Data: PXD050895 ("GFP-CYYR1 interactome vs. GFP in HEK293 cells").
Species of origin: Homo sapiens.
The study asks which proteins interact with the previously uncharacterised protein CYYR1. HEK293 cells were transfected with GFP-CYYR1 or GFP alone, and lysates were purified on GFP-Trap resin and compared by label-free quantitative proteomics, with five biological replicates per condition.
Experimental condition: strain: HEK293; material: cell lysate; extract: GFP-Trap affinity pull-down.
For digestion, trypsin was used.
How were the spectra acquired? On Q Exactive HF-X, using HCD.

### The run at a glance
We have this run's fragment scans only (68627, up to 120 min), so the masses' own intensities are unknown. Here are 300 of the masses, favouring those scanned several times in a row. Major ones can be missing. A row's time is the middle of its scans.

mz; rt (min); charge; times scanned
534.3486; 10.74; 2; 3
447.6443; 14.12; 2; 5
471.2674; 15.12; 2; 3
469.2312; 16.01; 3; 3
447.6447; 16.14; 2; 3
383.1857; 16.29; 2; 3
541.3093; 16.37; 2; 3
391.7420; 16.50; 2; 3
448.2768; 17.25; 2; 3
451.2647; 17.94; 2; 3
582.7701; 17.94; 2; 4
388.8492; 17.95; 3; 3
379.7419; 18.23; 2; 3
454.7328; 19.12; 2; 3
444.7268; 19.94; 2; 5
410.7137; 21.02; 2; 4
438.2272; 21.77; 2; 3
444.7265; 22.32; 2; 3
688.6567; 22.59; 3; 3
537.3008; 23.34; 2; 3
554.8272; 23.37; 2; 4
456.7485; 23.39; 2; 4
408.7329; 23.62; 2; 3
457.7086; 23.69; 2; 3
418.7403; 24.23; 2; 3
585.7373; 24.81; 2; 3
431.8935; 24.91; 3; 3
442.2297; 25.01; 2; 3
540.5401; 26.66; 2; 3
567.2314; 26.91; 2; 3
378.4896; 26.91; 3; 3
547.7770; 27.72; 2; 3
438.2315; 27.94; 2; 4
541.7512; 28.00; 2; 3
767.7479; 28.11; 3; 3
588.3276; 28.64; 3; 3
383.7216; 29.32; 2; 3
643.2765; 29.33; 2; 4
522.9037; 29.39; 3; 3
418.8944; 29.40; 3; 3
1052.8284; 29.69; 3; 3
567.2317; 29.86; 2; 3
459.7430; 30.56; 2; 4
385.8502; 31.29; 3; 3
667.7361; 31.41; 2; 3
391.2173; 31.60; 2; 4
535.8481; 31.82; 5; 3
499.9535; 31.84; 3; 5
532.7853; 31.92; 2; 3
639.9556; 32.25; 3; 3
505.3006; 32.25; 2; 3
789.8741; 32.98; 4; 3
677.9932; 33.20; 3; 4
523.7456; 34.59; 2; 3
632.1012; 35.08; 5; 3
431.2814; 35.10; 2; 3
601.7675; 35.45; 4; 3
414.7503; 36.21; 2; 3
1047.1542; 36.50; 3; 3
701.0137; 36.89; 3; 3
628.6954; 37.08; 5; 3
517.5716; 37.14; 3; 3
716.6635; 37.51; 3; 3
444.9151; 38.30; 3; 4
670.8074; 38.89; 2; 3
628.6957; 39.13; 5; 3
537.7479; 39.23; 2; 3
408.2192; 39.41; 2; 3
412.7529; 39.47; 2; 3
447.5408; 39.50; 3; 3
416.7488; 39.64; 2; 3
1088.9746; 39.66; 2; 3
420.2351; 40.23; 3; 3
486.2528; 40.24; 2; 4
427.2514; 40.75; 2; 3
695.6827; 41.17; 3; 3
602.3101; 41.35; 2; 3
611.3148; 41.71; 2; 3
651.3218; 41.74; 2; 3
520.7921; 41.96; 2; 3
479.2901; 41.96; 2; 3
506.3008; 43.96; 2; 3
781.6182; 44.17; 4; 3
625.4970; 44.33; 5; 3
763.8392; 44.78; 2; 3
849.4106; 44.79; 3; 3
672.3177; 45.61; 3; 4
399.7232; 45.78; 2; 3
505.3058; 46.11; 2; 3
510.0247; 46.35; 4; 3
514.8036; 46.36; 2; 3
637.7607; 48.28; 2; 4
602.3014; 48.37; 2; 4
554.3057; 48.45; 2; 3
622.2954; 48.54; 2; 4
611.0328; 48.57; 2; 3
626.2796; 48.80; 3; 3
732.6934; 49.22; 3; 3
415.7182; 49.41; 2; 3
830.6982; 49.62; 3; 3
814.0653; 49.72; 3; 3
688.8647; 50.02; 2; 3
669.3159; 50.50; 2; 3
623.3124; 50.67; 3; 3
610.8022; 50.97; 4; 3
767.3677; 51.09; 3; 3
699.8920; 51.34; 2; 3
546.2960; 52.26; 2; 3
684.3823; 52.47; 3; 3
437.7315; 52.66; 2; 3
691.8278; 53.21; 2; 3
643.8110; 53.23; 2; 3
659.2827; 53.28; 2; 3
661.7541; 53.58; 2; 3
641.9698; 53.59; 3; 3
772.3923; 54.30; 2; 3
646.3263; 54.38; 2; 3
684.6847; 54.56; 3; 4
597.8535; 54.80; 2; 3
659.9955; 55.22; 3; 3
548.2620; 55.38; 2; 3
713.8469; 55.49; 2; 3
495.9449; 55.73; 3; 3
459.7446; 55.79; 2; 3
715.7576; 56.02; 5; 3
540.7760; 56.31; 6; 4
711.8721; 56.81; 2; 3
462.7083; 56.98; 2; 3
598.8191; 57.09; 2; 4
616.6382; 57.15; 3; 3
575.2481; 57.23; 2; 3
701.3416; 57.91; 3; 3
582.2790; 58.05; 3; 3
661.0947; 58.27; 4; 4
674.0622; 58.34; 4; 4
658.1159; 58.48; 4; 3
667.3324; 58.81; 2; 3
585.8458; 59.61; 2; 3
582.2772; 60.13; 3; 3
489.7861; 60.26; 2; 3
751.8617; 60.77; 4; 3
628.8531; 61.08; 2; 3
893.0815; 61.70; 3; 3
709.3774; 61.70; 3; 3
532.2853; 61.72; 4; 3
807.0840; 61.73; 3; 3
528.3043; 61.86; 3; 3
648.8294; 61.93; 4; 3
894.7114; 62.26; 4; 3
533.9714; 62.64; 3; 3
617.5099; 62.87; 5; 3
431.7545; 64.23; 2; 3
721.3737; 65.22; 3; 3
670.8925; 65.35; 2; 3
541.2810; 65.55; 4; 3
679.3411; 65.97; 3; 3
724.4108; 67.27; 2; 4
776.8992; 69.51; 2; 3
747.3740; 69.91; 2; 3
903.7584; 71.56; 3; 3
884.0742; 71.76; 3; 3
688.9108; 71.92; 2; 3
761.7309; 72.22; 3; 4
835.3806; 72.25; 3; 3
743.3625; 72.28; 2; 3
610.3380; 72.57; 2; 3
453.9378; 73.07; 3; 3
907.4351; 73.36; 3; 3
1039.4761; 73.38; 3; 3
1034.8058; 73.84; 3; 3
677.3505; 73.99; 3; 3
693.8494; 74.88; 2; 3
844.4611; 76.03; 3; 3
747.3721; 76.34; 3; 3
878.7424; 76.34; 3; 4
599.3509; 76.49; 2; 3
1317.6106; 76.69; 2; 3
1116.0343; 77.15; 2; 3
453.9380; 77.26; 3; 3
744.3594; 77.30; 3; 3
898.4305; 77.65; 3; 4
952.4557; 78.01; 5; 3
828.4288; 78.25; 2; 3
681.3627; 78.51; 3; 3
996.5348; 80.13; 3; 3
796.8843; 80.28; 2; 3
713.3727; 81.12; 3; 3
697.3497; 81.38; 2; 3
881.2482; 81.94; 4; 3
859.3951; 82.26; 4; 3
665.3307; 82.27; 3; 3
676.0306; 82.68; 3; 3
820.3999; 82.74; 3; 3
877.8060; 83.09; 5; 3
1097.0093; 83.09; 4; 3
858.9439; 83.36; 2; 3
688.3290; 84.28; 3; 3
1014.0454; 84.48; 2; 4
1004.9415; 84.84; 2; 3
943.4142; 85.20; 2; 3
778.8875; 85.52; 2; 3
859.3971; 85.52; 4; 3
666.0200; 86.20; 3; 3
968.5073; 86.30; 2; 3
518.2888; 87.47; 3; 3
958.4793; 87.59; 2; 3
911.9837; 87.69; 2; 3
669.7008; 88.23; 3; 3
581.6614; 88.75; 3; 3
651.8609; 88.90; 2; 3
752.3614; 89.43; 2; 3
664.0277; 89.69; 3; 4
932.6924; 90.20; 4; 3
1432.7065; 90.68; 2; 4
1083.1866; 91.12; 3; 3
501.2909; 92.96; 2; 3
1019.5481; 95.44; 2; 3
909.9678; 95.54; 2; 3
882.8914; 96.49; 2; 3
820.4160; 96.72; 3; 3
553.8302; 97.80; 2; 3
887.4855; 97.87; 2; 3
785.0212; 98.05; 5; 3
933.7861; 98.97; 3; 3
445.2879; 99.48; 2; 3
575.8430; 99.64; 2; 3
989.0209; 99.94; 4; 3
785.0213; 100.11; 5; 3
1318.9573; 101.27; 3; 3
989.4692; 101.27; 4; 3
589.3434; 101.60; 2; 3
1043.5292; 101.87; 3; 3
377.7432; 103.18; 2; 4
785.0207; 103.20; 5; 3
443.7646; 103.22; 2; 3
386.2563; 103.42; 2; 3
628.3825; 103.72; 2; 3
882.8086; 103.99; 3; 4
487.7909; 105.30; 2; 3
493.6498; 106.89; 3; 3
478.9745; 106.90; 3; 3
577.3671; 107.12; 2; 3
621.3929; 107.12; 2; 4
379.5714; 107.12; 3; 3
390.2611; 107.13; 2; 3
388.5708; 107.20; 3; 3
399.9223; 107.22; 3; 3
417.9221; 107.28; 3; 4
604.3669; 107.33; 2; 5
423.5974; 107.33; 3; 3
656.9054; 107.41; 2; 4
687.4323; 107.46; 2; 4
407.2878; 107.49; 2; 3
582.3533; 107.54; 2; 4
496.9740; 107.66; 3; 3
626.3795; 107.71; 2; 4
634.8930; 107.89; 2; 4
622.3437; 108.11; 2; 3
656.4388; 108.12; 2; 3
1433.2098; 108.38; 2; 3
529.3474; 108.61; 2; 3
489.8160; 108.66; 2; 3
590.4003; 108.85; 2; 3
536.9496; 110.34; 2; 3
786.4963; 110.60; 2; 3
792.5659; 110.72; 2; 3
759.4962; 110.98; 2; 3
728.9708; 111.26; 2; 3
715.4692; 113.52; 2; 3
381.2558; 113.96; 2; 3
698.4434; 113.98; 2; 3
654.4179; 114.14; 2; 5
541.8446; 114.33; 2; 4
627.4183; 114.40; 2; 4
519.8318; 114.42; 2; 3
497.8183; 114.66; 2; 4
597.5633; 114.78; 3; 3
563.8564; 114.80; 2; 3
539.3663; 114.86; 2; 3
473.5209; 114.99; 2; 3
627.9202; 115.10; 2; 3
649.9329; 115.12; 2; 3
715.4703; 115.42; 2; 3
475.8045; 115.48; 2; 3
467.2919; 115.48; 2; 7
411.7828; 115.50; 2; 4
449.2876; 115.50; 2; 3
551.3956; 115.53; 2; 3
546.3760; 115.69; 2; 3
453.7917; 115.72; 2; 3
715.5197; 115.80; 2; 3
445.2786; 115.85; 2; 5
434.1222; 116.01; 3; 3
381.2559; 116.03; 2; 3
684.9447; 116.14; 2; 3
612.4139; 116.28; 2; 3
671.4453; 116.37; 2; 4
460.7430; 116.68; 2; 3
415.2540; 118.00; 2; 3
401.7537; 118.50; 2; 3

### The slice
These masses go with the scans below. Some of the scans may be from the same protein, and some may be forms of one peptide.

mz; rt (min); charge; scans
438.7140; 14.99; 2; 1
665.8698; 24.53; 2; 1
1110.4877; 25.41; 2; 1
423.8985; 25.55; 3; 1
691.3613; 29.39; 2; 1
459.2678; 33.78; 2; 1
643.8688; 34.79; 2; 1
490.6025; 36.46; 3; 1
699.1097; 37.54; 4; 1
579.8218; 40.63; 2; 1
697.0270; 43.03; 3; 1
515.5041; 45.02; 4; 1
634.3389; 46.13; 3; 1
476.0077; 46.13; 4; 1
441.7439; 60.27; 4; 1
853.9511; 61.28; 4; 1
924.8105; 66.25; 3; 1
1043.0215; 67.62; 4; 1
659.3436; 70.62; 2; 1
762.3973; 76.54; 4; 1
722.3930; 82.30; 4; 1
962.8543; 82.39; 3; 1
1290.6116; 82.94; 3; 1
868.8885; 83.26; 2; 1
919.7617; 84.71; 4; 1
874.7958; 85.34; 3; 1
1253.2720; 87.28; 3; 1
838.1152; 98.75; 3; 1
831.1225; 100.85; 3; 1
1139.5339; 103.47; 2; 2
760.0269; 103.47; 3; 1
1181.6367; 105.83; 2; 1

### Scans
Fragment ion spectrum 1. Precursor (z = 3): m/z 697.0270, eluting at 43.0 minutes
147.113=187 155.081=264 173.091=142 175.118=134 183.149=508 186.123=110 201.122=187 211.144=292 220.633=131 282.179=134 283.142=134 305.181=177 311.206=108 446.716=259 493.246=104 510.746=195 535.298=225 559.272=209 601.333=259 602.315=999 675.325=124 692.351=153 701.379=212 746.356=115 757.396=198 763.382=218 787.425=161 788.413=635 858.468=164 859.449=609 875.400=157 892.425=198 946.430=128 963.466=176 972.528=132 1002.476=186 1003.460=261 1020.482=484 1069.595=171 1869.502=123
Assigned peaks:
* 147.113 = y1
* 155.081 = int(GP)
* 183.149 = int(PL-CO)
* 201.122 = y2-NH3
* 211.144 = int(PL)
* 282.179 = int(PLA)
* 305.181 = y3
* 446.716 = b10++
* 493.246 = b5
* 510.746 = b12++
* 535.298 = y11++
* 559.272 = b13++
* 602.315 = y6
* 675.325 = b8-NH3
* 692.351 = b8
* 701.379 = y7
* 746.356 = b9-NH3
* 763.382 = b9
* 788.413 = y8
* 859.449 = y9
* 875.400 = b10-NH3
* 892.425 = b10
* 946.430 = b11-NH3
* 963.466 = b11
* 972.528 = y10
* 1002.476 = b12-H2O
* 1003.460 = b12-NH3
* 1020.482 = b12
* 1069.595 = y11
Candidate sequences:
1) QGVHAAGAAEAGPLASVPAQ(+0.98)SAK, 0.95
From: Zinc finger CCCH-type antiviral protein 1-like (ZC3HAV1L, Q96H79)

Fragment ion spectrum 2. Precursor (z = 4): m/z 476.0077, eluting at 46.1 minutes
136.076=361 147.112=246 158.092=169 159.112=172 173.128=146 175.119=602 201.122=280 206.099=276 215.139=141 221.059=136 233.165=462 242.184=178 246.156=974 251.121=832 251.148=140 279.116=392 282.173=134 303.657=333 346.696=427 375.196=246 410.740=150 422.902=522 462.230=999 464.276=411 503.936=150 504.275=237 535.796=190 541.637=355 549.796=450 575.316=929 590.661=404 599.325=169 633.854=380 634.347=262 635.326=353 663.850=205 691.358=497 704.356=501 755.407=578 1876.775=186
Assigned peaks:
* 158.092 = y1-NH3
* 173.128 = int(LS-CO)
* 175.119 = y1
* 201.122 = int(LS)
* 242.184 = int(LK)
* 246.156 = y2
* 251.121 = a2
* 279.116 = b2
* 375.196 = y3
* 422.902 = y11+++
* 462.230 = y4
* 503.936 = y13+++
* 504.275 = y13+++ M+1
* 541.637 = y14+++
* 549.796 = b9++
* 575.316 = y5
* 590.661 = y15+++
* 599.325 = b10++
* 633.854 = y11++
* 635.326 = b5
* 663.850 = b11++
* 691.358 = y12++
* 704.356 = y6
* 755.407 = y13++
Candidate sequences:
1) MFLKDLRGHVELSEAR, 0.99
From: Zinc finger CCCH-type antiviral protein 1-like (ZC3HAV1L, Q96H79)

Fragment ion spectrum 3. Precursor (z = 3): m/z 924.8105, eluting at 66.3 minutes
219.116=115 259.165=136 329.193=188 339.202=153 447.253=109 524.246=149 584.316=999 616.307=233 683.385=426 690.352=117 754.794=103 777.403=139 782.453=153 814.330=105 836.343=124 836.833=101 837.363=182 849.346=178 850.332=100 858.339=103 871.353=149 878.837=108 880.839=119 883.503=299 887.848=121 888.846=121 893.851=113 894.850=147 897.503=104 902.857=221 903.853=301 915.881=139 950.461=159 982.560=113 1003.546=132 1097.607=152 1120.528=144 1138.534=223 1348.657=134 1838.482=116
Assigned peaks:
* 329.193 = y3
* 339.202 = int(PIQ)
* 524.246 = b5
* 584.316 = y6
* 683.385 = y7
* 782.453 = y8
* 837.363 = b8
* 883.503 = y9
* 950.461 = b9
* 982.560 = y10
* 1097.607 = y11
* 1120.528 = b11-H2O
* 1138.534 = b11
* 1348.657 = b13
Candidate sequences:
1) HGLSEPSEITSPIQAQDVTVVPSAPGR, 0.90
From: Myomesin-2 (MYOM2, P54296)

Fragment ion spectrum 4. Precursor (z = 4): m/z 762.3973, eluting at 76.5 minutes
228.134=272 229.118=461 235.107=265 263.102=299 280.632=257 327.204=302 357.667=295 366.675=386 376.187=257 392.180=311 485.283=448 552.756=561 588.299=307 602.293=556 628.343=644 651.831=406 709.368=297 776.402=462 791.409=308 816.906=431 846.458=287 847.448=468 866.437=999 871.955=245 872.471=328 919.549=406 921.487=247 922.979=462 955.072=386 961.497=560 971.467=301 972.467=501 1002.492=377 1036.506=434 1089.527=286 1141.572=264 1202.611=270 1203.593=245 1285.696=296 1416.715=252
Assigned peaks:
* 327.204 = int(IVN)
* 602.293 = b5-NH3
* 709.368 = y13++
* 816.906 = y15++
* 846.458 = b7
* 847.448 = y8
* 866.437 = y16++
* 922.979 = y17++
* 1089.527 = b9
* 1202.611 = b10
Candidate sequences:
1) EAVRYINENLIVNTDELGRDCLINAAK, 0.90
From: T-complex protein 1 subunit alpha (TCP1, P17987)

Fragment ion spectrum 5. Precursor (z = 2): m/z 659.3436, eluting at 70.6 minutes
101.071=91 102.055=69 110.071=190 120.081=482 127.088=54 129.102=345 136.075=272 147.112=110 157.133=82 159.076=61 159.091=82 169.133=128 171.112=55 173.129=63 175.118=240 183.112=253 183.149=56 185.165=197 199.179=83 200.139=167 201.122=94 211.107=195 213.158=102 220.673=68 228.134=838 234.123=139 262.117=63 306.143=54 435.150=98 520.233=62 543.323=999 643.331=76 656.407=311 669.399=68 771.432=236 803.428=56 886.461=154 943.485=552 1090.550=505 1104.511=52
Assigned peaks:
* 120.081 = imm F
* 159.076 = int(SA)
* 175.118 = y1
* 200.139 = a2
* 211.107 = b2-NH3
* 228.134 = b2
* 234.123 = int(NF-CO)
* 262.117 = int(NF)
* 435.150 = int(FGDD)
* 543.323 = y5
* 656.407 = y6
* 771.432 = y7
* 886.461 = y8
* 943.485 = y9
* 1090.550 = y10
Candidate sequences:
1) LNFGDDIPSALR, 0.99
From: E3 ubiquitin-protein ligase CHIP (STUB1, Q9UNE7)

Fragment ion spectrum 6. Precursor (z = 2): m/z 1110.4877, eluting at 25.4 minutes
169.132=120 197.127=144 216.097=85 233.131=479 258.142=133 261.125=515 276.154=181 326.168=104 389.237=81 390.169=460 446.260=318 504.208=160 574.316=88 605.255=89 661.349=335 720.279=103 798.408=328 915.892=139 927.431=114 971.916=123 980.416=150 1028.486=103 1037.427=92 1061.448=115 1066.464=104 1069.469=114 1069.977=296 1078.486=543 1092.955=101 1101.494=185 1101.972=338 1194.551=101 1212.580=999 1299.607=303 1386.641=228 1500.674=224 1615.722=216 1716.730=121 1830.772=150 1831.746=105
Assigned peaks:
* 197.127 = b2-CH4SO
* 216.097 = int(NT)
* 233.131 = a2
* 258.142 = y2-H2O
* 261.125 = b2
* 276.154 = y2
* 326.168 = b3-CH4SO
* 389.237 = y3
* 390.169 = b3
* 446.260 = y4
* 504.208 = b4
* 574.316 = y5
* 605.255 = b5
* 661.349 = y6
* 720.279 = b6
* 798.408 = y7
* 915.892 = y17++
* 927.431 = y8
* 971.916 = y18-NH3++
* 980.416 = y18++
* 1028.486 = y9
* 1037.427 = b19++
* 1078.486 = parent-CH4SO++
* 1101.494 = parent-H2O++
* 1101.972 = parent-NH3++
* 1194.551 = y11-H2O
* 1212.580 = y11
* 1299.607 = y12
* 1386.641 = y13
* 1500.674 = y14
* 1615.722 = y15
* 1716.730 = y16
* 1830.772 = y17
* 1831.746 = b17
Candidate sequences:
1) M(+15.99)LENTDNSSPSTEHSQGLEK, 0.99
From: Zinc finger CCCH-type antiviral protein 1-like (ZC3HAV1L, Q96H79)

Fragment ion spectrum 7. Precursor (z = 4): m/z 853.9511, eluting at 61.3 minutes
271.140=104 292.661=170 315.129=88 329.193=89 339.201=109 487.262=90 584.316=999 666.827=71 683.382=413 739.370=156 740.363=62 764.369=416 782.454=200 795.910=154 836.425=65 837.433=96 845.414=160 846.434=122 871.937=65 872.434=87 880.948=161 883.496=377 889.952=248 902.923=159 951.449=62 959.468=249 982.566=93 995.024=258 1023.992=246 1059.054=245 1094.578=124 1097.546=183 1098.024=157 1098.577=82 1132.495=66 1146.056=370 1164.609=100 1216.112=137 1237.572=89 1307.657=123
Compared with scan 3, this peptide measures about 640.37 Da heavier. Shared peaks include that scan's y3, y6, y7, y8, y9 and y10. Shifted by that mass: that scan's b5 to 1164.609 (b11 here).
Assigned peaks:
* 292.661 = y6++
* 315.129 = int(AQD)
* 329.193 = y3
* 339.201 = int(PIQ)
* 487.262 = y5
* 584.316 = y6
* 683.382 = y7
* 739.370 = b14++
* 782.454 = y8
* 795.910 = b15++
* 837.433 = b16-H2O++
* 846.434 = b16++
* 880.948 = b17-H2O++
* 883.496 = y9
* 889.952 = b17++
* 982.566 = y10
* 995.024 = b19++
* 1059.054 = b20++
* 1094.578 = b21++
* 1164.609 = b11
* 1216.112 = b23++
* 1307.657 = b25-NH3++
Candidate sequences:
1) VLSANRHGLSEPSEITSPIQAQDVTVVPSAPGR, 0.90
From: Myomesin-2 (MYOM2, P54296)

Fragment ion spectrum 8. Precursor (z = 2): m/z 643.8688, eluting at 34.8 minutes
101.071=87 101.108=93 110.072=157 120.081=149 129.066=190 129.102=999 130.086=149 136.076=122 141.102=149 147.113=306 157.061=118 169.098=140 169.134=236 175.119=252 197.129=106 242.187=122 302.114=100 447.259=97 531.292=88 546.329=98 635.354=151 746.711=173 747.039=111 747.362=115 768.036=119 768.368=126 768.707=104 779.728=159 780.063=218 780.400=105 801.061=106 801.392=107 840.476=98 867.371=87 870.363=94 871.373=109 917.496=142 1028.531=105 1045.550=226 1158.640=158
Assigned peaks:
* 101.071 = imm Q
* 101.108 = a1
* 129.102 = y1-H2O
* 130.086 = y1-NH3
* 147.113 = y1
* 242.187 = b2
* 447.259 = y4
* 546.329 = y5
* 635.354 = parent-NH3++
* 840.476 = b7
* 917.496 = y8
* 1028.531 = y9-NH3
* 1045.550 = y9
* 1158.640 = y10
Candidate sequences:
1) KLQEEIVNSVK, 0.99
From: Iron-sulfur clusters transporter ABCB7, mitochondrial (ABCB7, O75027)

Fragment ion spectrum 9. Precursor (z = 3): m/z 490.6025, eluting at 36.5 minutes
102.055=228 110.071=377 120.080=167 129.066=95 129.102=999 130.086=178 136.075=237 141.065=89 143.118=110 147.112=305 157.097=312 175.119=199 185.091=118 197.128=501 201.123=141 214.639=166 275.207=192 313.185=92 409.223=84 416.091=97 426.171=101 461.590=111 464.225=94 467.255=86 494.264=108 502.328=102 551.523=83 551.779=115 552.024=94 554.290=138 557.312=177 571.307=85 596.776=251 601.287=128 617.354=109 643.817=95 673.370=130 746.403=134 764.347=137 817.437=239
Assigned peaks:
* 102.055 = imm E
* 129.102 = y1-H2O
* 130.086 = y1-NH3
* 147.112 = y1
* 157.097 = a2
* 185.091 = b2
* 275.207 = y2
* 313.185 = int(VAAA)
* 409.223 = y8++
* 461.590 = y15+++
* 502.328 = y5
* 554.290 = b7
* 617.354 = y6
* 746.403 = y7
* 817.437 = y8
Candidate sequences:
1) SPGVAAAVAEDGGLKK, 0.99
From: DCN1-like protein 5 (DCUN1D5, Q9BTE7)

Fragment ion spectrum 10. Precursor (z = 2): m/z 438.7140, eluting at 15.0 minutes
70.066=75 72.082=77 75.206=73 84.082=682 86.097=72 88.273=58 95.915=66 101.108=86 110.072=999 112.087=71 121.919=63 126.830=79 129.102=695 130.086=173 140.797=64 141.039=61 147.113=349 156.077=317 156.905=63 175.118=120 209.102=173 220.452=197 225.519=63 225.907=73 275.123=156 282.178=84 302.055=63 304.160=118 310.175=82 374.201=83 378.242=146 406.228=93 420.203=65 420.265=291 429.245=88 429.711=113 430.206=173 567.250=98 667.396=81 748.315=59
Assigned peaks:
* 84.082 = imm K-NH3
* 101.108 = a1
* 110.072 = imm H
* 129.102 = y1-H2O
* 130.086 = y1-NH3
* 147.113 = y1
* 275.123 = b5-H2O++
* 310.175 = y2
* 420.203 = b4-H2O
* 429.711 = parent-H2O++
* 430.206 = parent-NH3++
* 567.250 = b5
* 748.315 = y6
Candidate sequences:
1) KDHGEYK, 0.85
From: Myomesin-2 (MYOM2, P54296)

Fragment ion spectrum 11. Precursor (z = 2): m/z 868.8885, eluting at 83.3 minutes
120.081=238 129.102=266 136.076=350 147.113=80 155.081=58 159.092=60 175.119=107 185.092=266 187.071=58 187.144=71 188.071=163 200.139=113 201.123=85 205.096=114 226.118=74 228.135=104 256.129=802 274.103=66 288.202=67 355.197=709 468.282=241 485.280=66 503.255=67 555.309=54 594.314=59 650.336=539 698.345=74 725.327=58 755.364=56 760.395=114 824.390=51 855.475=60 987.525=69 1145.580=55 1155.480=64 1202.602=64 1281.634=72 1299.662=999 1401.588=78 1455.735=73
Assigned peaks:
* 120.081 = imm F
* 136.076 = imm Y
* 159.092 = imm W
* 205.096 = y1
* 594.314 = b5
* 1155.480 = b12
* 1401.588 = b14-H2O
Candidate sequences:
1) KGNFFMGGSDGGYTIW, 0.60
From: DAZ-associated protein 2 (DAZAP2, Q15038), if the peptide is right

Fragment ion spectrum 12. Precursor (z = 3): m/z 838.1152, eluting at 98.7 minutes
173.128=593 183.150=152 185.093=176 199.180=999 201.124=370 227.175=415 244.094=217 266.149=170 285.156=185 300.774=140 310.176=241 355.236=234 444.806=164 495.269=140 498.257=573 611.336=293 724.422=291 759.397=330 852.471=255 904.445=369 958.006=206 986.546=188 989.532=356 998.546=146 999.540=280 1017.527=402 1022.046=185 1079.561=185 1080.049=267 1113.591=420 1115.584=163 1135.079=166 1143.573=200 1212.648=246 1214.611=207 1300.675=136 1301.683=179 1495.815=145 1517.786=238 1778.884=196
Assigned peaks: no ion series assigned
Candidate sequences: unassigned

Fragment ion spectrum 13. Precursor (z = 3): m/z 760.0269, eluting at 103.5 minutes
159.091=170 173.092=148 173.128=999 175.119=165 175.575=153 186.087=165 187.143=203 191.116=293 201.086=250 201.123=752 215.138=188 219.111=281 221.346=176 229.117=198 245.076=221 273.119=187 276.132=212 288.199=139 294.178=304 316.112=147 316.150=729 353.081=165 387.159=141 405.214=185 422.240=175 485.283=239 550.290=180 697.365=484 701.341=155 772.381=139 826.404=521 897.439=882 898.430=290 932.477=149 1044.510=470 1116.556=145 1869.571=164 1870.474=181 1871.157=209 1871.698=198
Assigned peaks:
* 173.092 = int(EA-CO)
* 173.128 = a2
* 186.087 = int(GQ)
* 191.116 = int(AF-CO)
* 201.086 = int(EA)
* 201.123 = b2
* 219.111 = int(AF)
* 229.117 = int(LD)
* 245.076 = int(DE)
* 273.119 = int(SGQ)
* 276.132 = int(FQ)
* 294.178 = y2
* 316.112 = int(DEA)
* 316.150 = b3
* 405.214 = y3-NH3
* 422.240 = y3
* 550.290 = y4
* 697.365 = y5
* 701.341 = b7
* 772.381 = b8
* 826.404 = y6
* 897.439 = y7
* 1044.510 = y8
Candidate sequences:
1) SLDLSGQAFDEAFAEFQQFK, 0.99
From: Myomesin-2 (MYOM2, P54296)

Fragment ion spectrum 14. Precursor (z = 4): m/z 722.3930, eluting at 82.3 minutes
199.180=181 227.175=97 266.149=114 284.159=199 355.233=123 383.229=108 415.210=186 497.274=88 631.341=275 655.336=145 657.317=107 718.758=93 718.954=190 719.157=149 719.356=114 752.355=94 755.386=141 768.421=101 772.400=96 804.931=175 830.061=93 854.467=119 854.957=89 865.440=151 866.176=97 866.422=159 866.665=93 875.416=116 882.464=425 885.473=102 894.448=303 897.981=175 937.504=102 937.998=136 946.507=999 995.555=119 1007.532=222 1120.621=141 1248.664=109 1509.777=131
Assigned peaks:
* 199.180 = a2
* 227.175 = b2
* 266.149 = int(PSV-H2O)
* 284.159 = int(PSV)
* 355.233 = b3
* 383.229 = int(PSVV)
* 415.210 = y3
* 497.274 = int(PSVVN)
* 631.341 = y16+++
* 655.336 = b6
* 755.386 = y12++
* 768.421 = b7
* 804.931 = y13++
* 854.467 = y14++
* 865.440 = b8-NH3
* 882.464 = b8
* 894.448 = y7
* 897.981 = y15++
* 937.504 = y16-H2O++
* 937.998 = y16-NH3++
* 946.507 = y16++
* 995.555 = b9
* 1007.532 = y8
* 1120.621 = y9
* 1248.664 = y10
* 1509.777 = y12
Candidate sequences:
1) LLQDQGLNIPSVVNFQIISTYKHMK, 0.99
From: Zinc finger CCCH-type antiviral protein 1-like (ZC3HAV1L, Q96H79)

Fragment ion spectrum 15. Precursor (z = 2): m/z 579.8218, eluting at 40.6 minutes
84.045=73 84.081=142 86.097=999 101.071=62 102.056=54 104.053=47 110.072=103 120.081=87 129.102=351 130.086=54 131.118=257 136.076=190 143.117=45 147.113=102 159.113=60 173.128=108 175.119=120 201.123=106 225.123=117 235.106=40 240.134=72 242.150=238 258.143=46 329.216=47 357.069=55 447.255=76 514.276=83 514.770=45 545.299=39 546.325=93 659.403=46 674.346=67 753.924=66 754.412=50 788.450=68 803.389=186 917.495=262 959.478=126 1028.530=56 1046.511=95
Against scan 8, this peptide measures about 128.09 Da lighter. Recurring here: scan 8's y1, y4, y5 and y8.
Assigned peaks:
* 84.045 = imm E-H2O
* 84.081 = imm K-NH3
* 86.097 = imm L/I
* 101.071 = imm Q
* 102.056 = imm E
* 129.102 = y1-H2O
* 130.086 = y1-NH3
* 147.113 = y1
* 225.123 = b2-NH3
* 242.150 = b2
* 447.255 = y4
* 514.276 = y9-H2O++
* 514.770 = y9-NH3++
* 546.325 = y5
* 659.403 = y6
* 788.450 = y7
* 917.495 = y8
* 1028.530 = y9-NH3
Candidate sequences:
1) LQEEIVNSVK, 0.99
From: Iron-sulfur clusters transporter ABCB7, mitochondrial (ABCB7, O75027)

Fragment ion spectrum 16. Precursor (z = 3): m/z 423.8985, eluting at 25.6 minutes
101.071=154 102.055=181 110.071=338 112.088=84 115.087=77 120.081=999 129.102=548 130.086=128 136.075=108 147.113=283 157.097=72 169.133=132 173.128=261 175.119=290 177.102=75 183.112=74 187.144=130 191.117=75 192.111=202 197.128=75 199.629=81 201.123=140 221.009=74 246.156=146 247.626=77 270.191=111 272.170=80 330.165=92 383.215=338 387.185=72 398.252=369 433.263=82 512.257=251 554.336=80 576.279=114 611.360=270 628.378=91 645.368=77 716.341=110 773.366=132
Assigned peaks:
* 101.071 = imm Q
* 102.055 = imm E
* 110.071 = imm H
* 112.088 = imm R-NH3
* 120.081 = imm F
* 129.102 = int(VG-CO)
* 157.097 = int(VG)
* 175.119 = y1
* 191.117 = b3-NH3++
* 192.111 = y3++
* 199.629 = b3++
* 246.156 = y2
* 247.626 = y4-H2O++
* 270.191 = b2
* 330.165 = y5++
* 383.215 = y3
* 387.185 = y7++
* 398.252 = b3
* 512.257 = y4
* 554.336 = b5
* 611.360 = b6
* 716.341 = y6
* 773.366 = y7
Candidate sequences:
1) RLQVGGFEHAR, 0.99
From: Mitochondrial thiamine pyrophosphate carrier (SLC25A19, Q9HC21)

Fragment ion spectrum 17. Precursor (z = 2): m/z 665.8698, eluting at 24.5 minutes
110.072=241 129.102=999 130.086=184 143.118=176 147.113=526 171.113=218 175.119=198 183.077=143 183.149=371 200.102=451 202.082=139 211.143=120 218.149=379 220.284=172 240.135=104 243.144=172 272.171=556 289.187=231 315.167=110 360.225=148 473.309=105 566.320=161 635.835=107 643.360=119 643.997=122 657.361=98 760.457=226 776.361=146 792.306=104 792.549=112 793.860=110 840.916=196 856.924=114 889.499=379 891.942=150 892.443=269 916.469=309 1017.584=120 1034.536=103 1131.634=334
Assigned peaks:
* 129.102 = y1-H2O
* 130.086 = y1-NH3
* 147.113 = y1
* 183.077 = b2-NH3
* 200.102 = b2
* 218.149 = y2
* 289.187 = y3
* 360.225 = y4
* 473.309 = y5
* 566.320 = y11++
* 657.361 = parent-NH3++
* 760.457 = y8
* 889.499 = y9
* 1017.584 = y10
* 1131.634 = y11
Candidate sequences:
1) AQNKETSVLAAAK, 0.99
From: STE20-like serine/threonine-protein kinase (SLK, Q9H2G2)

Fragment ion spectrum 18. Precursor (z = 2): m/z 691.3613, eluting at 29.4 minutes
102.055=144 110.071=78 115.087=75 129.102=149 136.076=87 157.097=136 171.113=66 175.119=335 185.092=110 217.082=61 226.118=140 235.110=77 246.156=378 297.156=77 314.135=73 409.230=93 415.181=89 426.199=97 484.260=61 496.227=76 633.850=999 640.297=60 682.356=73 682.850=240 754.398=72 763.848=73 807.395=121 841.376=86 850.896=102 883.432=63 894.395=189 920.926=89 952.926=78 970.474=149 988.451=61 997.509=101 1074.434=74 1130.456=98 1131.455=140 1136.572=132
Relative to scan 2, this peptide measures about 519.29 Da lighter. The peaks in common include scan 2's y1, y2 and y11++.
Assigned peaks:
* 102.055 = imm E
* 110.071 = imm H
* 175.119 = y1
* 217.082 = int(SE)
* 246.156 = y2
* 633.850 = y11++
* 682.356 = parent-H2O++
* 682.850 = parent-NH3++
* 997.509 = y9
* 1136.572 = b10
Candidate sequences:
1) DLRGHVELSEAR, 0.90
From: Zinc finger CCCH-type antiviral protein 1-like (ZC3HAV1L, Q96H79)

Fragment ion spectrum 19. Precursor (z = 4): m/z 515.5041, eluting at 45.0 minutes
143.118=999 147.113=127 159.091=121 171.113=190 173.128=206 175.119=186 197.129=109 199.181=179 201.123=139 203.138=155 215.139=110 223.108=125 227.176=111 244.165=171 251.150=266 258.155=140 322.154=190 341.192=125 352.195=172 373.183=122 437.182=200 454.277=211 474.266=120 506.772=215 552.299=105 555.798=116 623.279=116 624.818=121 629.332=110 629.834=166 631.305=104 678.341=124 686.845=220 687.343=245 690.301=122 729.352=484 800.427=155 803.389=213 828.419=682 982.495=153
Assigned peaks:
* 147.113 = y1
* 159.091 = imm W
* 173.128 = a2
* 201.123 = b2
* 244.165 = y2
* 631.305 = y11++
* 687.343 = b14-H2O++
Candidate sequences:
1) LSPGGSLADAWAHQEGTHPK, 0.60
From: Serine/threonine-protein kinase TBK1 (TBK1, Q9UHD2), if the peptide is right

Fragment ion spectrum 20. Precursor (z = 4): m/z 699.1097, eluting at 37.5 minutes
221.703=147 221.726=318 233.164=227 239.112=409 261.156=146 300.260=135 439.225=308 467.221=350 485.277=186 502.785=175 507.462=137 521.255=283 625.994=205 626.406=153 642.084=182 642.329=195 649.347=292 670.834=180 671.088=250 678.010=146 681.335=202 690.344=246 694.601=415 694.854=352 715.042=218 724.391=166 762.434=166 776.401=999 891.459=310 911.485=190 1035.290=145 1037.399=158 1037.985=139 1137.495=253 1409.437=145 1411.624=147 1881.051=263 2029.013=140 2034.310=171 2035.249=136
Assigned peaks:
* 239.112 = int(TH)
* 439.225 = a4
* 467.221 = b4
* 502.785 = y9++
* 521.255 = y5
* 642.084 = y24++++
* 649.347 = y6
* 670.834 = y25++++
* 671.088 = y25++++ M+1
* 678.010 = b19+++
* 694.601 = parent-H2O++++
* 694.854 = parent-NH3++++
* 715.042 = y20+++
* 724.391 = y13++
* 762.434 = y7
* 776.401 = y22+++
* 891.459 = y8
* 911.485 = y17++
* 2029.013 = y19-NH3
Candidate sequences:
1) IDTHPSPSHSSTVKDSLIELKESSAK, 0.90
From: THO complex subunit 2 (THOC2, Q8NI27)

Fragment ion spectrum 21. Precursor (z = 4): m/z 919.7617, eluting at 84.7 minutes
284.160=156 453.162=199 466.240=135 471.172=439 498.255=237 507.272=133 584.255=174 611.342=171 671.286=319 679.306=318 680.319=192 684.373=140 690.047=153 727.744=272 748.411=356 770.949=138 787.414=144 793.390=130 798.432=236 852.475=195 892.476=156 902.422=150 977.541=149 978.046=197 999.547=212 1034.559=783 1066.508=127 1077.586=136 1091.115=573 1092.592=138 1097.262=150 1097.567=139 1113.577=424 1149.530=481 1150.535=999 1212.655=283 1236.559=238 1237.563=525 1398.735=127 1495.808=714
Assigned peaks:
* 284.160 = int(PSV)
* 466.240 = b4
* 498.255 = y4
* 611.342 = y5
* 690.047 = b19+++
* 727.744 = b20+++
* 748.411 = y13++
* 770.949 = b14++
* 787.414 = b7
* 852.475 = y7
* 977.541 = b18++
* 978.046 = b18++ M+1
* 999.547 = y8
* 1034.559 = b19++
* 1091.115 = b20++
* 1113.577 = y9
* 1212.655 = y10
* 1398.735 = y12
* 1495.808 = y13
Candidate sequences:
1) SHQLIHAASLKLLQDQGLNIPSVVNFQIISTYK, 0.90
From: Zinc finger CCCH-type antiviral protein 1-like (ZC3HAV1L, Q96H79)

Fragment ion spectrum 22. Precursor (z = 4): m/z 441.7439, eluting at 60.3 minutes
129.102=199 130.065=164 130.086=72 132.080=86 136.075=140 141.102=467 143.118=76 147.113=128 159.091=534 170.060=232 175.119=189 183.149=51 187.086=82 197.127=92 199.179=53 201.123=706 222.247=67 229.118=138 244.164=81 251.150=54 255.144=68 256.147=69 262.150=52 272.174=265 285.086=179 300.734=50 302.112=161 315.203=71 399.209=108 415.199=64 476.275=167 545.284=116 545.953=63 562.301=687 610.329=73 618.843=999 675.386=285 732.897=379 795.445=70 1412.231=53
Assigned peaks:
* 159.091 = imm W
* 175.119 = y1
* 201.123 = int(SL)
* 229.118 = int(DI)
* 262.150 = y2
* 272.174 = a2
* 302.112 = int(WD)
* 399.209 = y3
* 415.199 = b3
* 476.275 = y8++
* 562.301 = y10++
* 610.329 = y11-NH3++
* 618.843 = y11++
* 675.386 = y12++
* 732.897 = y13++
* 795.445 = y7
Candidate sequences:
1) IWDILGDRPSLVHSR, 0.98
From: Periodic tryptophan protein 1 homolog (PWP1, Q13610)

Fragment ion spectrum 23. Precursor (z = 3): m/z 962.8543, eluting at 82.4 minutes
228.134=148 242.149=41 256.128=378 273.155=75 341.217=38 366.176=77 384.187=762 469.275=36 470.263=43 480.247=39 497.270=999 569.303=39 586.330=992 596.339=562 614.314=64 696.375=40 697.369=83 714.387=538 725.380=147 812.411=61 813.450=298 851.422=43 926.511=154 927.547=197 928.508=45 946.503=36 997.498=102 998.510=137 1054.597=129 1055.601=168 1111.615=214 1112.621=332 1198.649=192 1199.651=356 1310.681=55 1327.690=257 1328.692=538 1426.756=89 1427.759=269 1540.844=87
Assigned peaks:
* 470.263 = b4
* 946.503 = y16++
Candidate sequences:
1) LLQDQGLNIPSVVNFQIISTYKHMK, 0.60
From: Zinc finger CCCH-type antiviral protein 1-like (ZC3HAV1L, Q96H79), if the peptide is right

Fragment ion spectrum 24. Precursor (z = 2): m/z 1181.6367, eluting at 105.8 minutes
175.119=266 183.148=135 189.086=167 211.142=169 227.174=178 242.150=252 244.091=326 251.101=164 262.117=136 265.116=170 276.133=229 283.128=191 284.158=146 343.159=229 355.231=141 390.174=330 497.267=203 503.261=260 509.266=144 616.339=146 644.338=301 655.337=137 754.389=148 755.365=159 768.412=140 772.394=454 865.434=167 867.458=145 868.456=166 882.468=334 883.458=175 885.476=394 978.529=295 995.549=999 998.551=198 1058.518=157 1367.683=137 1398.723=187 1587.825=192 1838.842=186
Against scan 14, the neutral mass is about 524.28 Da lighter. The peaks in common include scan 14's b2, b3, b6, b7, b8 and b9.
Assigned peaks:
* 227.174 = b2
* 265.116 = y2-H2O
* 283.128 = y2
* 284.158 = int(PSV)
* 355.231 = b3
* 390.174 = int(NFQ)
* 497.267 = int(PSVVN)
* 503.261 = int(NFQI)
* 644.338 = int(PSVVNF)
* 655.337 = b6
* 768.412 = b7
* 865.434 = b8-NH3
* 882.468 = b8
* 978.529 = b9-NH3
* 995.549 = b9
Candidate sequences:
1) LLQDQGLNIPSVVNFQIISTY, 0.90
From: Zinc finger CCCH-type antiviral protein 1-like (ZC3HAV1L, Q96H79)

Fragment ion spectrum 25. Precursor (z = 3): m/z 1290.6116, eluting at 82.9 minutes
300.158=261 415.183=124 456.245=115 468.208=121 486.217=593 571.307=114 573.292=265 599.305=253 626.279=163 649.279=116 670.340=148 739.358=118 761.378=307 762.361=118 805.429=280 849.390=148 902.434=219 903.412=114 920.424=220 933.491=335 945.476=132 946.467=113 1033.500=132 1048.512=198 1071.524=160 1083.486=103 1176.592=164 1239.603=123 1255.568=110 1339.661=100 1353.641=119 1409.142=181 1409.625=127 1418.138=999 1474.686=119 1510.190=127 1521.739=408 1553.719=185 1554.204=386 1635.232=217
Assigned peaks:
* 300.158 = b3
* 456.245 = int(PTEK)
* 468.208 = b5-H2O
* 486.217 = b5
* 571.307 = a6
* 599.305 = b6
* 670.340 = y10++
* 762.361 = b7
* 805.429 = y6
* 849.390 = b8
* 902.434 = b9-H2O
* 920.424 = b9
* 933.491 = y7
* 1033.500 = b10
* 1048.512 = y8
* 1176.592 = y9
* 1255.568 = y21++
* 1339.661 = y10
Candidate sequences:
1) ALDADIYSAIPTEKVDGTCCYVTTYKDQPYLWAR, 0.90
From: RNA ligase 1 (RLIG1, Q8N999)

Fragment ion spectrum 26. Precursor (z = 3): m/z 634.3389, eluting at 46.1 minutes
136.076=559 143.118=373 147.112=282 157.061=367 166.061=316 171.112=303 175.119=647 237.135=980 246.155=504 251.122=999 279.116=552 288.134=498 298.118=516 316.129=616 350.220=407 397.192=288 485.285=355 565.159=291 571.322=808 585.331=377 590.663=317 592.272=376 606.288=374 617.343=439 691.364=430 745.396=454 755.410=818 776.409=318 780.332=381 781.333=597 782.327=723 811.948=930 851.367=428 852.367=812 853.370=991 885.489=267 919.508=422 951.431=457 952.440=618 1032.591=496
The same neutral mass as scan 2, at another charge and at about the same time. Shared peaks include scan 2's b2, y1, y2, y12++, y13++ and y15+++.
Assigned peaks:
* 175.119 = y1
* 246.155 = y2
* 251.122 = a2
* 279.116 = b2
* 590.663 = y15+++
* 691.364 = y12++
* 755.410 = y13++
* 811.948 = y14++
* 885.489 = y15++
Candidate sequences:
1) MFLKDLRGHVELSEAR, 0.90
From: Zinc finger CCCH-type antiviral protein 1-like (ZC3HAV1L, Q96H79)

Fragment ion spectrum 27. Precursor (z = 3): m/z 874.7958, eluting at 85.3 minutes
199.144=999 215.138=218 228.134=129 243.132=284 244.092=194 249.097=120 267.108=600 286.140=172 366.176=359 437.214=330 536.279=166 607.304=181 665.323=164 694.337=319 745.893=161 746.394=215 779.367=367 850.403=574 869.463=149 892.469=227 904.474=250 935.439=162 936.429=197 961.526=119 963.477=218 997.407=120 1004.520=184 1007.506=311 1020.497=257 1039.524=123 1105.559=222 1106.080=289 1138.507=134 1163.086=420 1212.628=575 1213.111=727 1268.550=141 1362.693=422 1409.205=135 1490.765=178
Assigned peaks:
* 199.144 = b2
* 745.893 = y13++
* 746.394 = y13++ M+1
* 892.469 = y7
* 904.474 = y16++
* 1004.520 = y18++
* 1007.506 = y8
* 1105.559 = y20++
* 1163.086 = y21++
* 1212.628 = y22++
* 1362.693 = y12
* 1490.765 = y13
Candidate sequences:
1) VVVDSDSLAFVKGAQVDFSQELIR, 0.90
From: Iron-sulfur cluster assembly 2 homolog, mitochondrial (ISCA2, Q86U28)

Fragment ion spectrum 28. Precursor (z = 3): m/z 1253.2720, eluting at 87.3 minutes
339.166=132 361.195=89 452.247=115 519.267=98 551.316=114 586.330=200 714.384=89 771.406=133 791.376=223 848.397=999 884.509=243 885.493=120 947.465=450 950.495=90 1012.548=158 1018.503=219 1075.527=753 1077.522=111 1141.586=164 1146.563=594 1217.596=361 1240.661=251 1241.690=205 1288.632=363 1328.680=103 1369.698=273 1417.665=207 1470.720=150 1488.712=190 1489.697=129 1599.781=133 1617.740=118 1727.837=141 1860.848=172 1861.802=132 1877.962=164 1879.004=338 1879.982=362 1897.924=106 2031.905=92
Assigned peaks:
* 339.166 = y6++
* 361.195 = y2
* 519.267 = y4
* 771.406 = b7
* 791.376 = y8
* 848.397 = y9
* 884.509 = b8
* 947.465 = y10
* 1012.548 = b9
* 1018.503 = y11
* 1075.527 = y12
* 1141.586 = b10
* 1146.563 = y13
* 1217.596 = y14
* 1240.661 = b11
* 1288.632 = y15
* 1369.698 = b12
* 1417.665 = y16
* 1470.720 = y17-H2O
* 1488.712 = y17
* 1599.781 = y18-H2O
* 1617.740 = y18
* 1727.837 = b15
* 1860.848 = y21
* 1879.982 = b17-H2O
* 1897.924 = b17
Candidate sequences:
1) AGPERFLLQEVETQEGLGDAEAEAAAGAVGGGGTSAWR, 0.99
From: Zinc finger CCCH-type antiviral protein 1-like (ZC3HAV1L, Q96H79)

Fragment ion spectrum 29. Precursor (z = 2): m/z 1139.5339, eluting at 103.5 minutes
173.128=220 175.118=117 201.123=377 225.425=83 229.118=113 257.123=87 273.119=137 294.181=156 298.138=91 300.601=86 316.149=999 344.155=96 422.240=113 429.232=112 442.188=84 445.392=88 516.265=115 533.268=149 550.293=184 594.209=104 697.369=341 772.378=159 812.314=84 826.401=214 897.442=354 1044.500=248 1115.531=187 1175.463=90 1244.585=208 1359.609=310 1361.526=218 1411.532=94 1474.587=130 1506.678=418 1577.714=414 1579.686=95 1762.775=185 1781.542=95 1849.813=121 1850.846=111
The same neutral mass as scan 13, in a different charge state and at about the same time. Shared peaks include that scan's b8, y2, y3, y4, y5, y6, y7 and y8.
Assigned peaks:
* 173.128 = a2
* 201.123 = b2
* 229.118 = int(LD)
* 257.123 = int(QQ)
* 273.119 = int(SGQ)
* 294.181 = y2
* 298.138 = b3-H2O
* 316.149 = b3
* 344.155 = int(SGQA)
* 422.240 = y3
* 429.232 = b4
* 516.265 = b5
* 533.268 = y4-NH3
* 550.293 = y4
* 697.369 = y5
* 772.378 = b8
* 826.401 = y6
* 897.442 = y7
* 1044.500 = y8
* 1115.531 = y9
* 1244.585 = y10
* 1359.609 = y11
* 1506.678 = y12
* 1577.714 = y13
* 1762.775 = y15
* 1849.813 = y16
Candidate sequences:
1) SLDLSGQAFDEAFAEFQQFK, 0.99
From: Myomesin-2 (MYOM2, P54296)

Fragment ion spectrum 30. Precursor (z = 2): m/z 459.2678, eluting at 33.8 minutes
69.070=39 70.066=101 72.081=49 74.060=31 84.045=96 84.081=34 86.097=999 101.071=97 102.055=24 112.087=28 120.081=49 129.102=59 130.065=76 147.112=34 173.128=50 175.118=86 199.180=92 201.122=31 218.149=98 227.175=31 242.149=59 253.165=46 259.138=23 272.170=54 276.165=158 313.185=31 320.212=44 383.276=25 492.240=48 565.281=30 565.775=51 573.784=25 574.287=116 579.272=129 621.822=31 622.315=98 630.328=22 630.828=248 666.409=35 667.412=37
Assigned peaks:
* 72.081 = imm V
* 74.060 = imm T
* 84.045 = imm Q-NH3
* 84.081 = imm K-NH3
* 86.097 = imm L/I
* 101.071 = imm Q
* 129.102 = y1-H2O
* 147.112 = y1
* 201.122 = a2
Candidate sequences:
1) LDTVQTLK, 0.45
From: S1 RNA-binding domain-containing protein 1 (SRBD1, Q8N5C6), if the peptide is right

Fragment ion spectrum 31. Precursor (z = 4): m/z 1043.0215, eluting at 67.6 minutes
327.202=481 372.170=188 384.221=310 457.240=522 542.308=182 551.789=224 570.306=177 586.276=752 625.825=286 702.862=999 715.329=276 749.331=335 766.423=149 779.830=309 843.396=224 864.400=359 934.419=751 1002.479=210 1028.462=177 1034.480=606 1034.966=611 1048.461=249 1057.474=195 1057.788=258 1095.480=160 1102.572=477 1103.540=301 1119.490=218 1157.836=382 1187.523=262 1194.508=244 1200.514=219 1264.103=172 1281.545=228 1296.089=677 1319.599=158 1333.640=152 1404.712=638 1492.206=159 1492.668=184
Assigned peaks:
* 625.825 = y12++
* 702.862 = y14++
* 766.423 = b14++
* 1002.479 = y20++
* 1319.599 = y25++
* 1333.640 = b24++
* 1404.712 = y14
Candidate sequences:
1) LQAVHLEGEKEIAIYQDDLEGDAQVPGPPTGVHASEISR, 0.60
From: Myomesin-2 (MYOM2, P54296), if the peptide is right
Another precursor seems to contribute: NVLGWQDANSTEFDPTTSHPVVVDM(+15.99)PEHNPGQMGGTMR, charge 4, m/z 1042.72; its peaks: b3 327.202, b4 384.221, y9 934.419, y10 1048.461

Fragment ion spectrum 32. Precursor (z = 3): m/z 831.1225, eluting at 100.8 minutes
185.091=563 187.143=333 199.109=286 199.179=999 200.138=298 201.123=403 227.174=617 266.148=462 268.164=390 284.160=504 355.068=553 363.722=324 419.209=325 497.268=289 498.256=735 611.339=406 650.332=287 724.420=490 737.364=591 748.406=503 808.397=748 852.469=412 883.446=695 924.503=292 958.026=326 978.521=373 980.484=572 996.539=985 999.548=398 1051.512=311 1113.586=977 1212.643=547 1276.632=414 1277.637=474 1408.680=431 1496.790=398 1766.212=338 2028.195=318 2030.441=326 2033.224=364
Assigned peaks:
* 185.091 = int(PS)
* 199.179 = a2
* 201.123 = int(IS)
* 227.174 = b2
* 266.148 = int(PSV-H2O)
* 284.160 = int(PSV)
* 497.268 = int(PSVVN)
* 498.256 = y4
* 611.339 = y5
* 724.420 = y6
* 748.406 = y13++
* 852.469 = y7
* 883.446 = b8
* 978.521 = b9-H2O
* 996.539 = b9
* 999.548 = y8
* 1113.586 = y9
* 1212.643 = y10
Candidate sequences:
1) LLQDQGLN(+0.98)IPSVVNFQIISTYK, 0.50
2) LLQ(+0.98)DQGLNIPSVVNFQIISTYK, 0.20
3) LLQDQ(+0.98)GLNIPSVVNFQIISTYK, 0.20
Same sequence; the site is what is uncertain.
From: Zinc finger CCCH-type antiviral protein 1-like (ZC3HAV1L, Q96H79)

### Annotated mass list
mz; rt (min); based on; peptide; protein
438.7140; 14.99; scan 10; KDHGEYK; MYOM2
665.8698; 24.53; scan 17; AQNKETSVLAAAK; SLK
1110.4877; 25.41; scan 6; M(+15.99)LENTDNSSPSTEHSQGLEK; ZC3HAV1L
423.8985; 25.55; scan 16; RLQVGGFEHAR; SLC25A19
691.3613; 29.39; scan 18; DLRGHVELSEAR; ZC3HAV1L
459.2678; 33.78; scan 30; LDTVQTLK (only a guess); SRBD1, if the peptide is right
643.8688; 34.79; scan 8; KLQEEIVNSVK; ABCB7
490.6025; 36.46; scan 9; SPGVAAAVAEDGGLKK; DCUN1D5
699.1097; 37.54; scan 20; IDTHPSPSHSSTVKDSLIELKESSAK; THOC2
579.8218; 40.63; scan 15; LQEEIVNSVK; ABCB7
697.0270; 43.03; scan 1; QGVHAAGAAEAGPLASVPAQ(+0.98)SAK; ZC3HAV1L
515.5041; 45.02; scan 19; LSPGGSLADAWAHQEGTHPK (uncertain); TBK1, if the peptide is right
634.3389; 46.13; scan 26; MFLKDLRGHVELSEAR; ZC3HAV1L
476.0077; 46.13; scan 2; MFLKDLRGHVELSEAR; ZC3HAV1L
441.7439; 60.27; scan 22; IWDILGDRPSLVHSR; PWP1
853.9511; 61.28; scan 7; VLSANRHGLSEPSEITSPIQAQDVTVVPSAPGR; MYOM2
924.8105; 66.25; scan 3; HGLSEPSEITSPIQAQDVTVVPSAPGR; MYOM2
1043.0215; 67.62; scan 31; LQAVHLEGEKEIAIYQDDLEGDAQVPGPPTGVHASEISR (uncertain); MYOM2, if the peptide is right
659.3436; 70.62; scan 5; LNFGDDIPSALR; STUB1
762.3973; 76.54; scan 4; EAVRYINENLIVNTDELGRDCLINAAK; TCP1
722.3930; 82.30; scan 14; LLQDQGLNIPSVVNFQIISTYKHMK; ZC3HAV1L
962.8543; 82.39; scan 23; LLQDQGLNIPSVVNFQIISTYKHMK (uncertain); ZC3HAV1L, if the peptide is right
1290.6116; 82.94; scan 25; ALDADIYSAIPTEKVDGTCCYVTTYKDQPYLWAR; RLIG1
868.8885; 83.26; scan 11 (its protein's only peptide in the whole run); KGNFFMGGSDGGYTIW (uncertain); DAZAP2, if the peptide is right (rests on one peptide)
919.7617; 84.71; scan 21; SHQLIHAASLKLLQDQGLNIPSVVNFQIISTYK; ZC3HAV1L
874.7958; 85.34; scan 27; VVVDSDSLAFVKGAQVDFSQELIR; ISCA2
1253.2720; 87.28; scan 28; AGPERFLLQEVETQEGLGDAEAEAAAGAVGGGGTSAWR; ZC3HAV1L
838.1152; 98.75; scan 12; unknown; -
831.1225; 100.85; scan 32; LLQDQGLN(+0.98)IPSVVNFQIISTYK (site uncertain); ZC3HAV1L
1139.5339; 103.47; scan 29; SLDLSGQAFDEAFAEFQQFK; MYOM2
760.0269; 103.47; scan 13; SLDLSGQAFDEAFAEFQQFK; MYOM2
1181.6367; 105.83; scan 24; LLQDQGLNIPSVVNFQIISTY; ZC3HAV1L

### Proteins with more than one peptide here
- Scans 1, 2, 6, 14, 18, 21, 24, 26, 28 and 32: 9 peptides of Zinc finger CCCH-type antiviral protein 1-like (ZC3HAV1L, Q96H79). These scans cover residues 21-36, 44-81, 210-245 and 249-291 of its 300 residues. Scan 23 may belong here too.
- Scans 3, 7, 10, 13 and 29: 4 peptides of Myomesin-2 (MYOM2, P54296). These scans cover residues 585-617, 1193-1199 and 1315-1334 of its 1465 residues. Scan 31 may belong here too.
- Scans 8 and 15: 2 peptides of Iron-sulfur clusters transporter ABCB7, mitochondrial (ABCB7, O75027). These scans cover residues 735-745 of its 752 residues.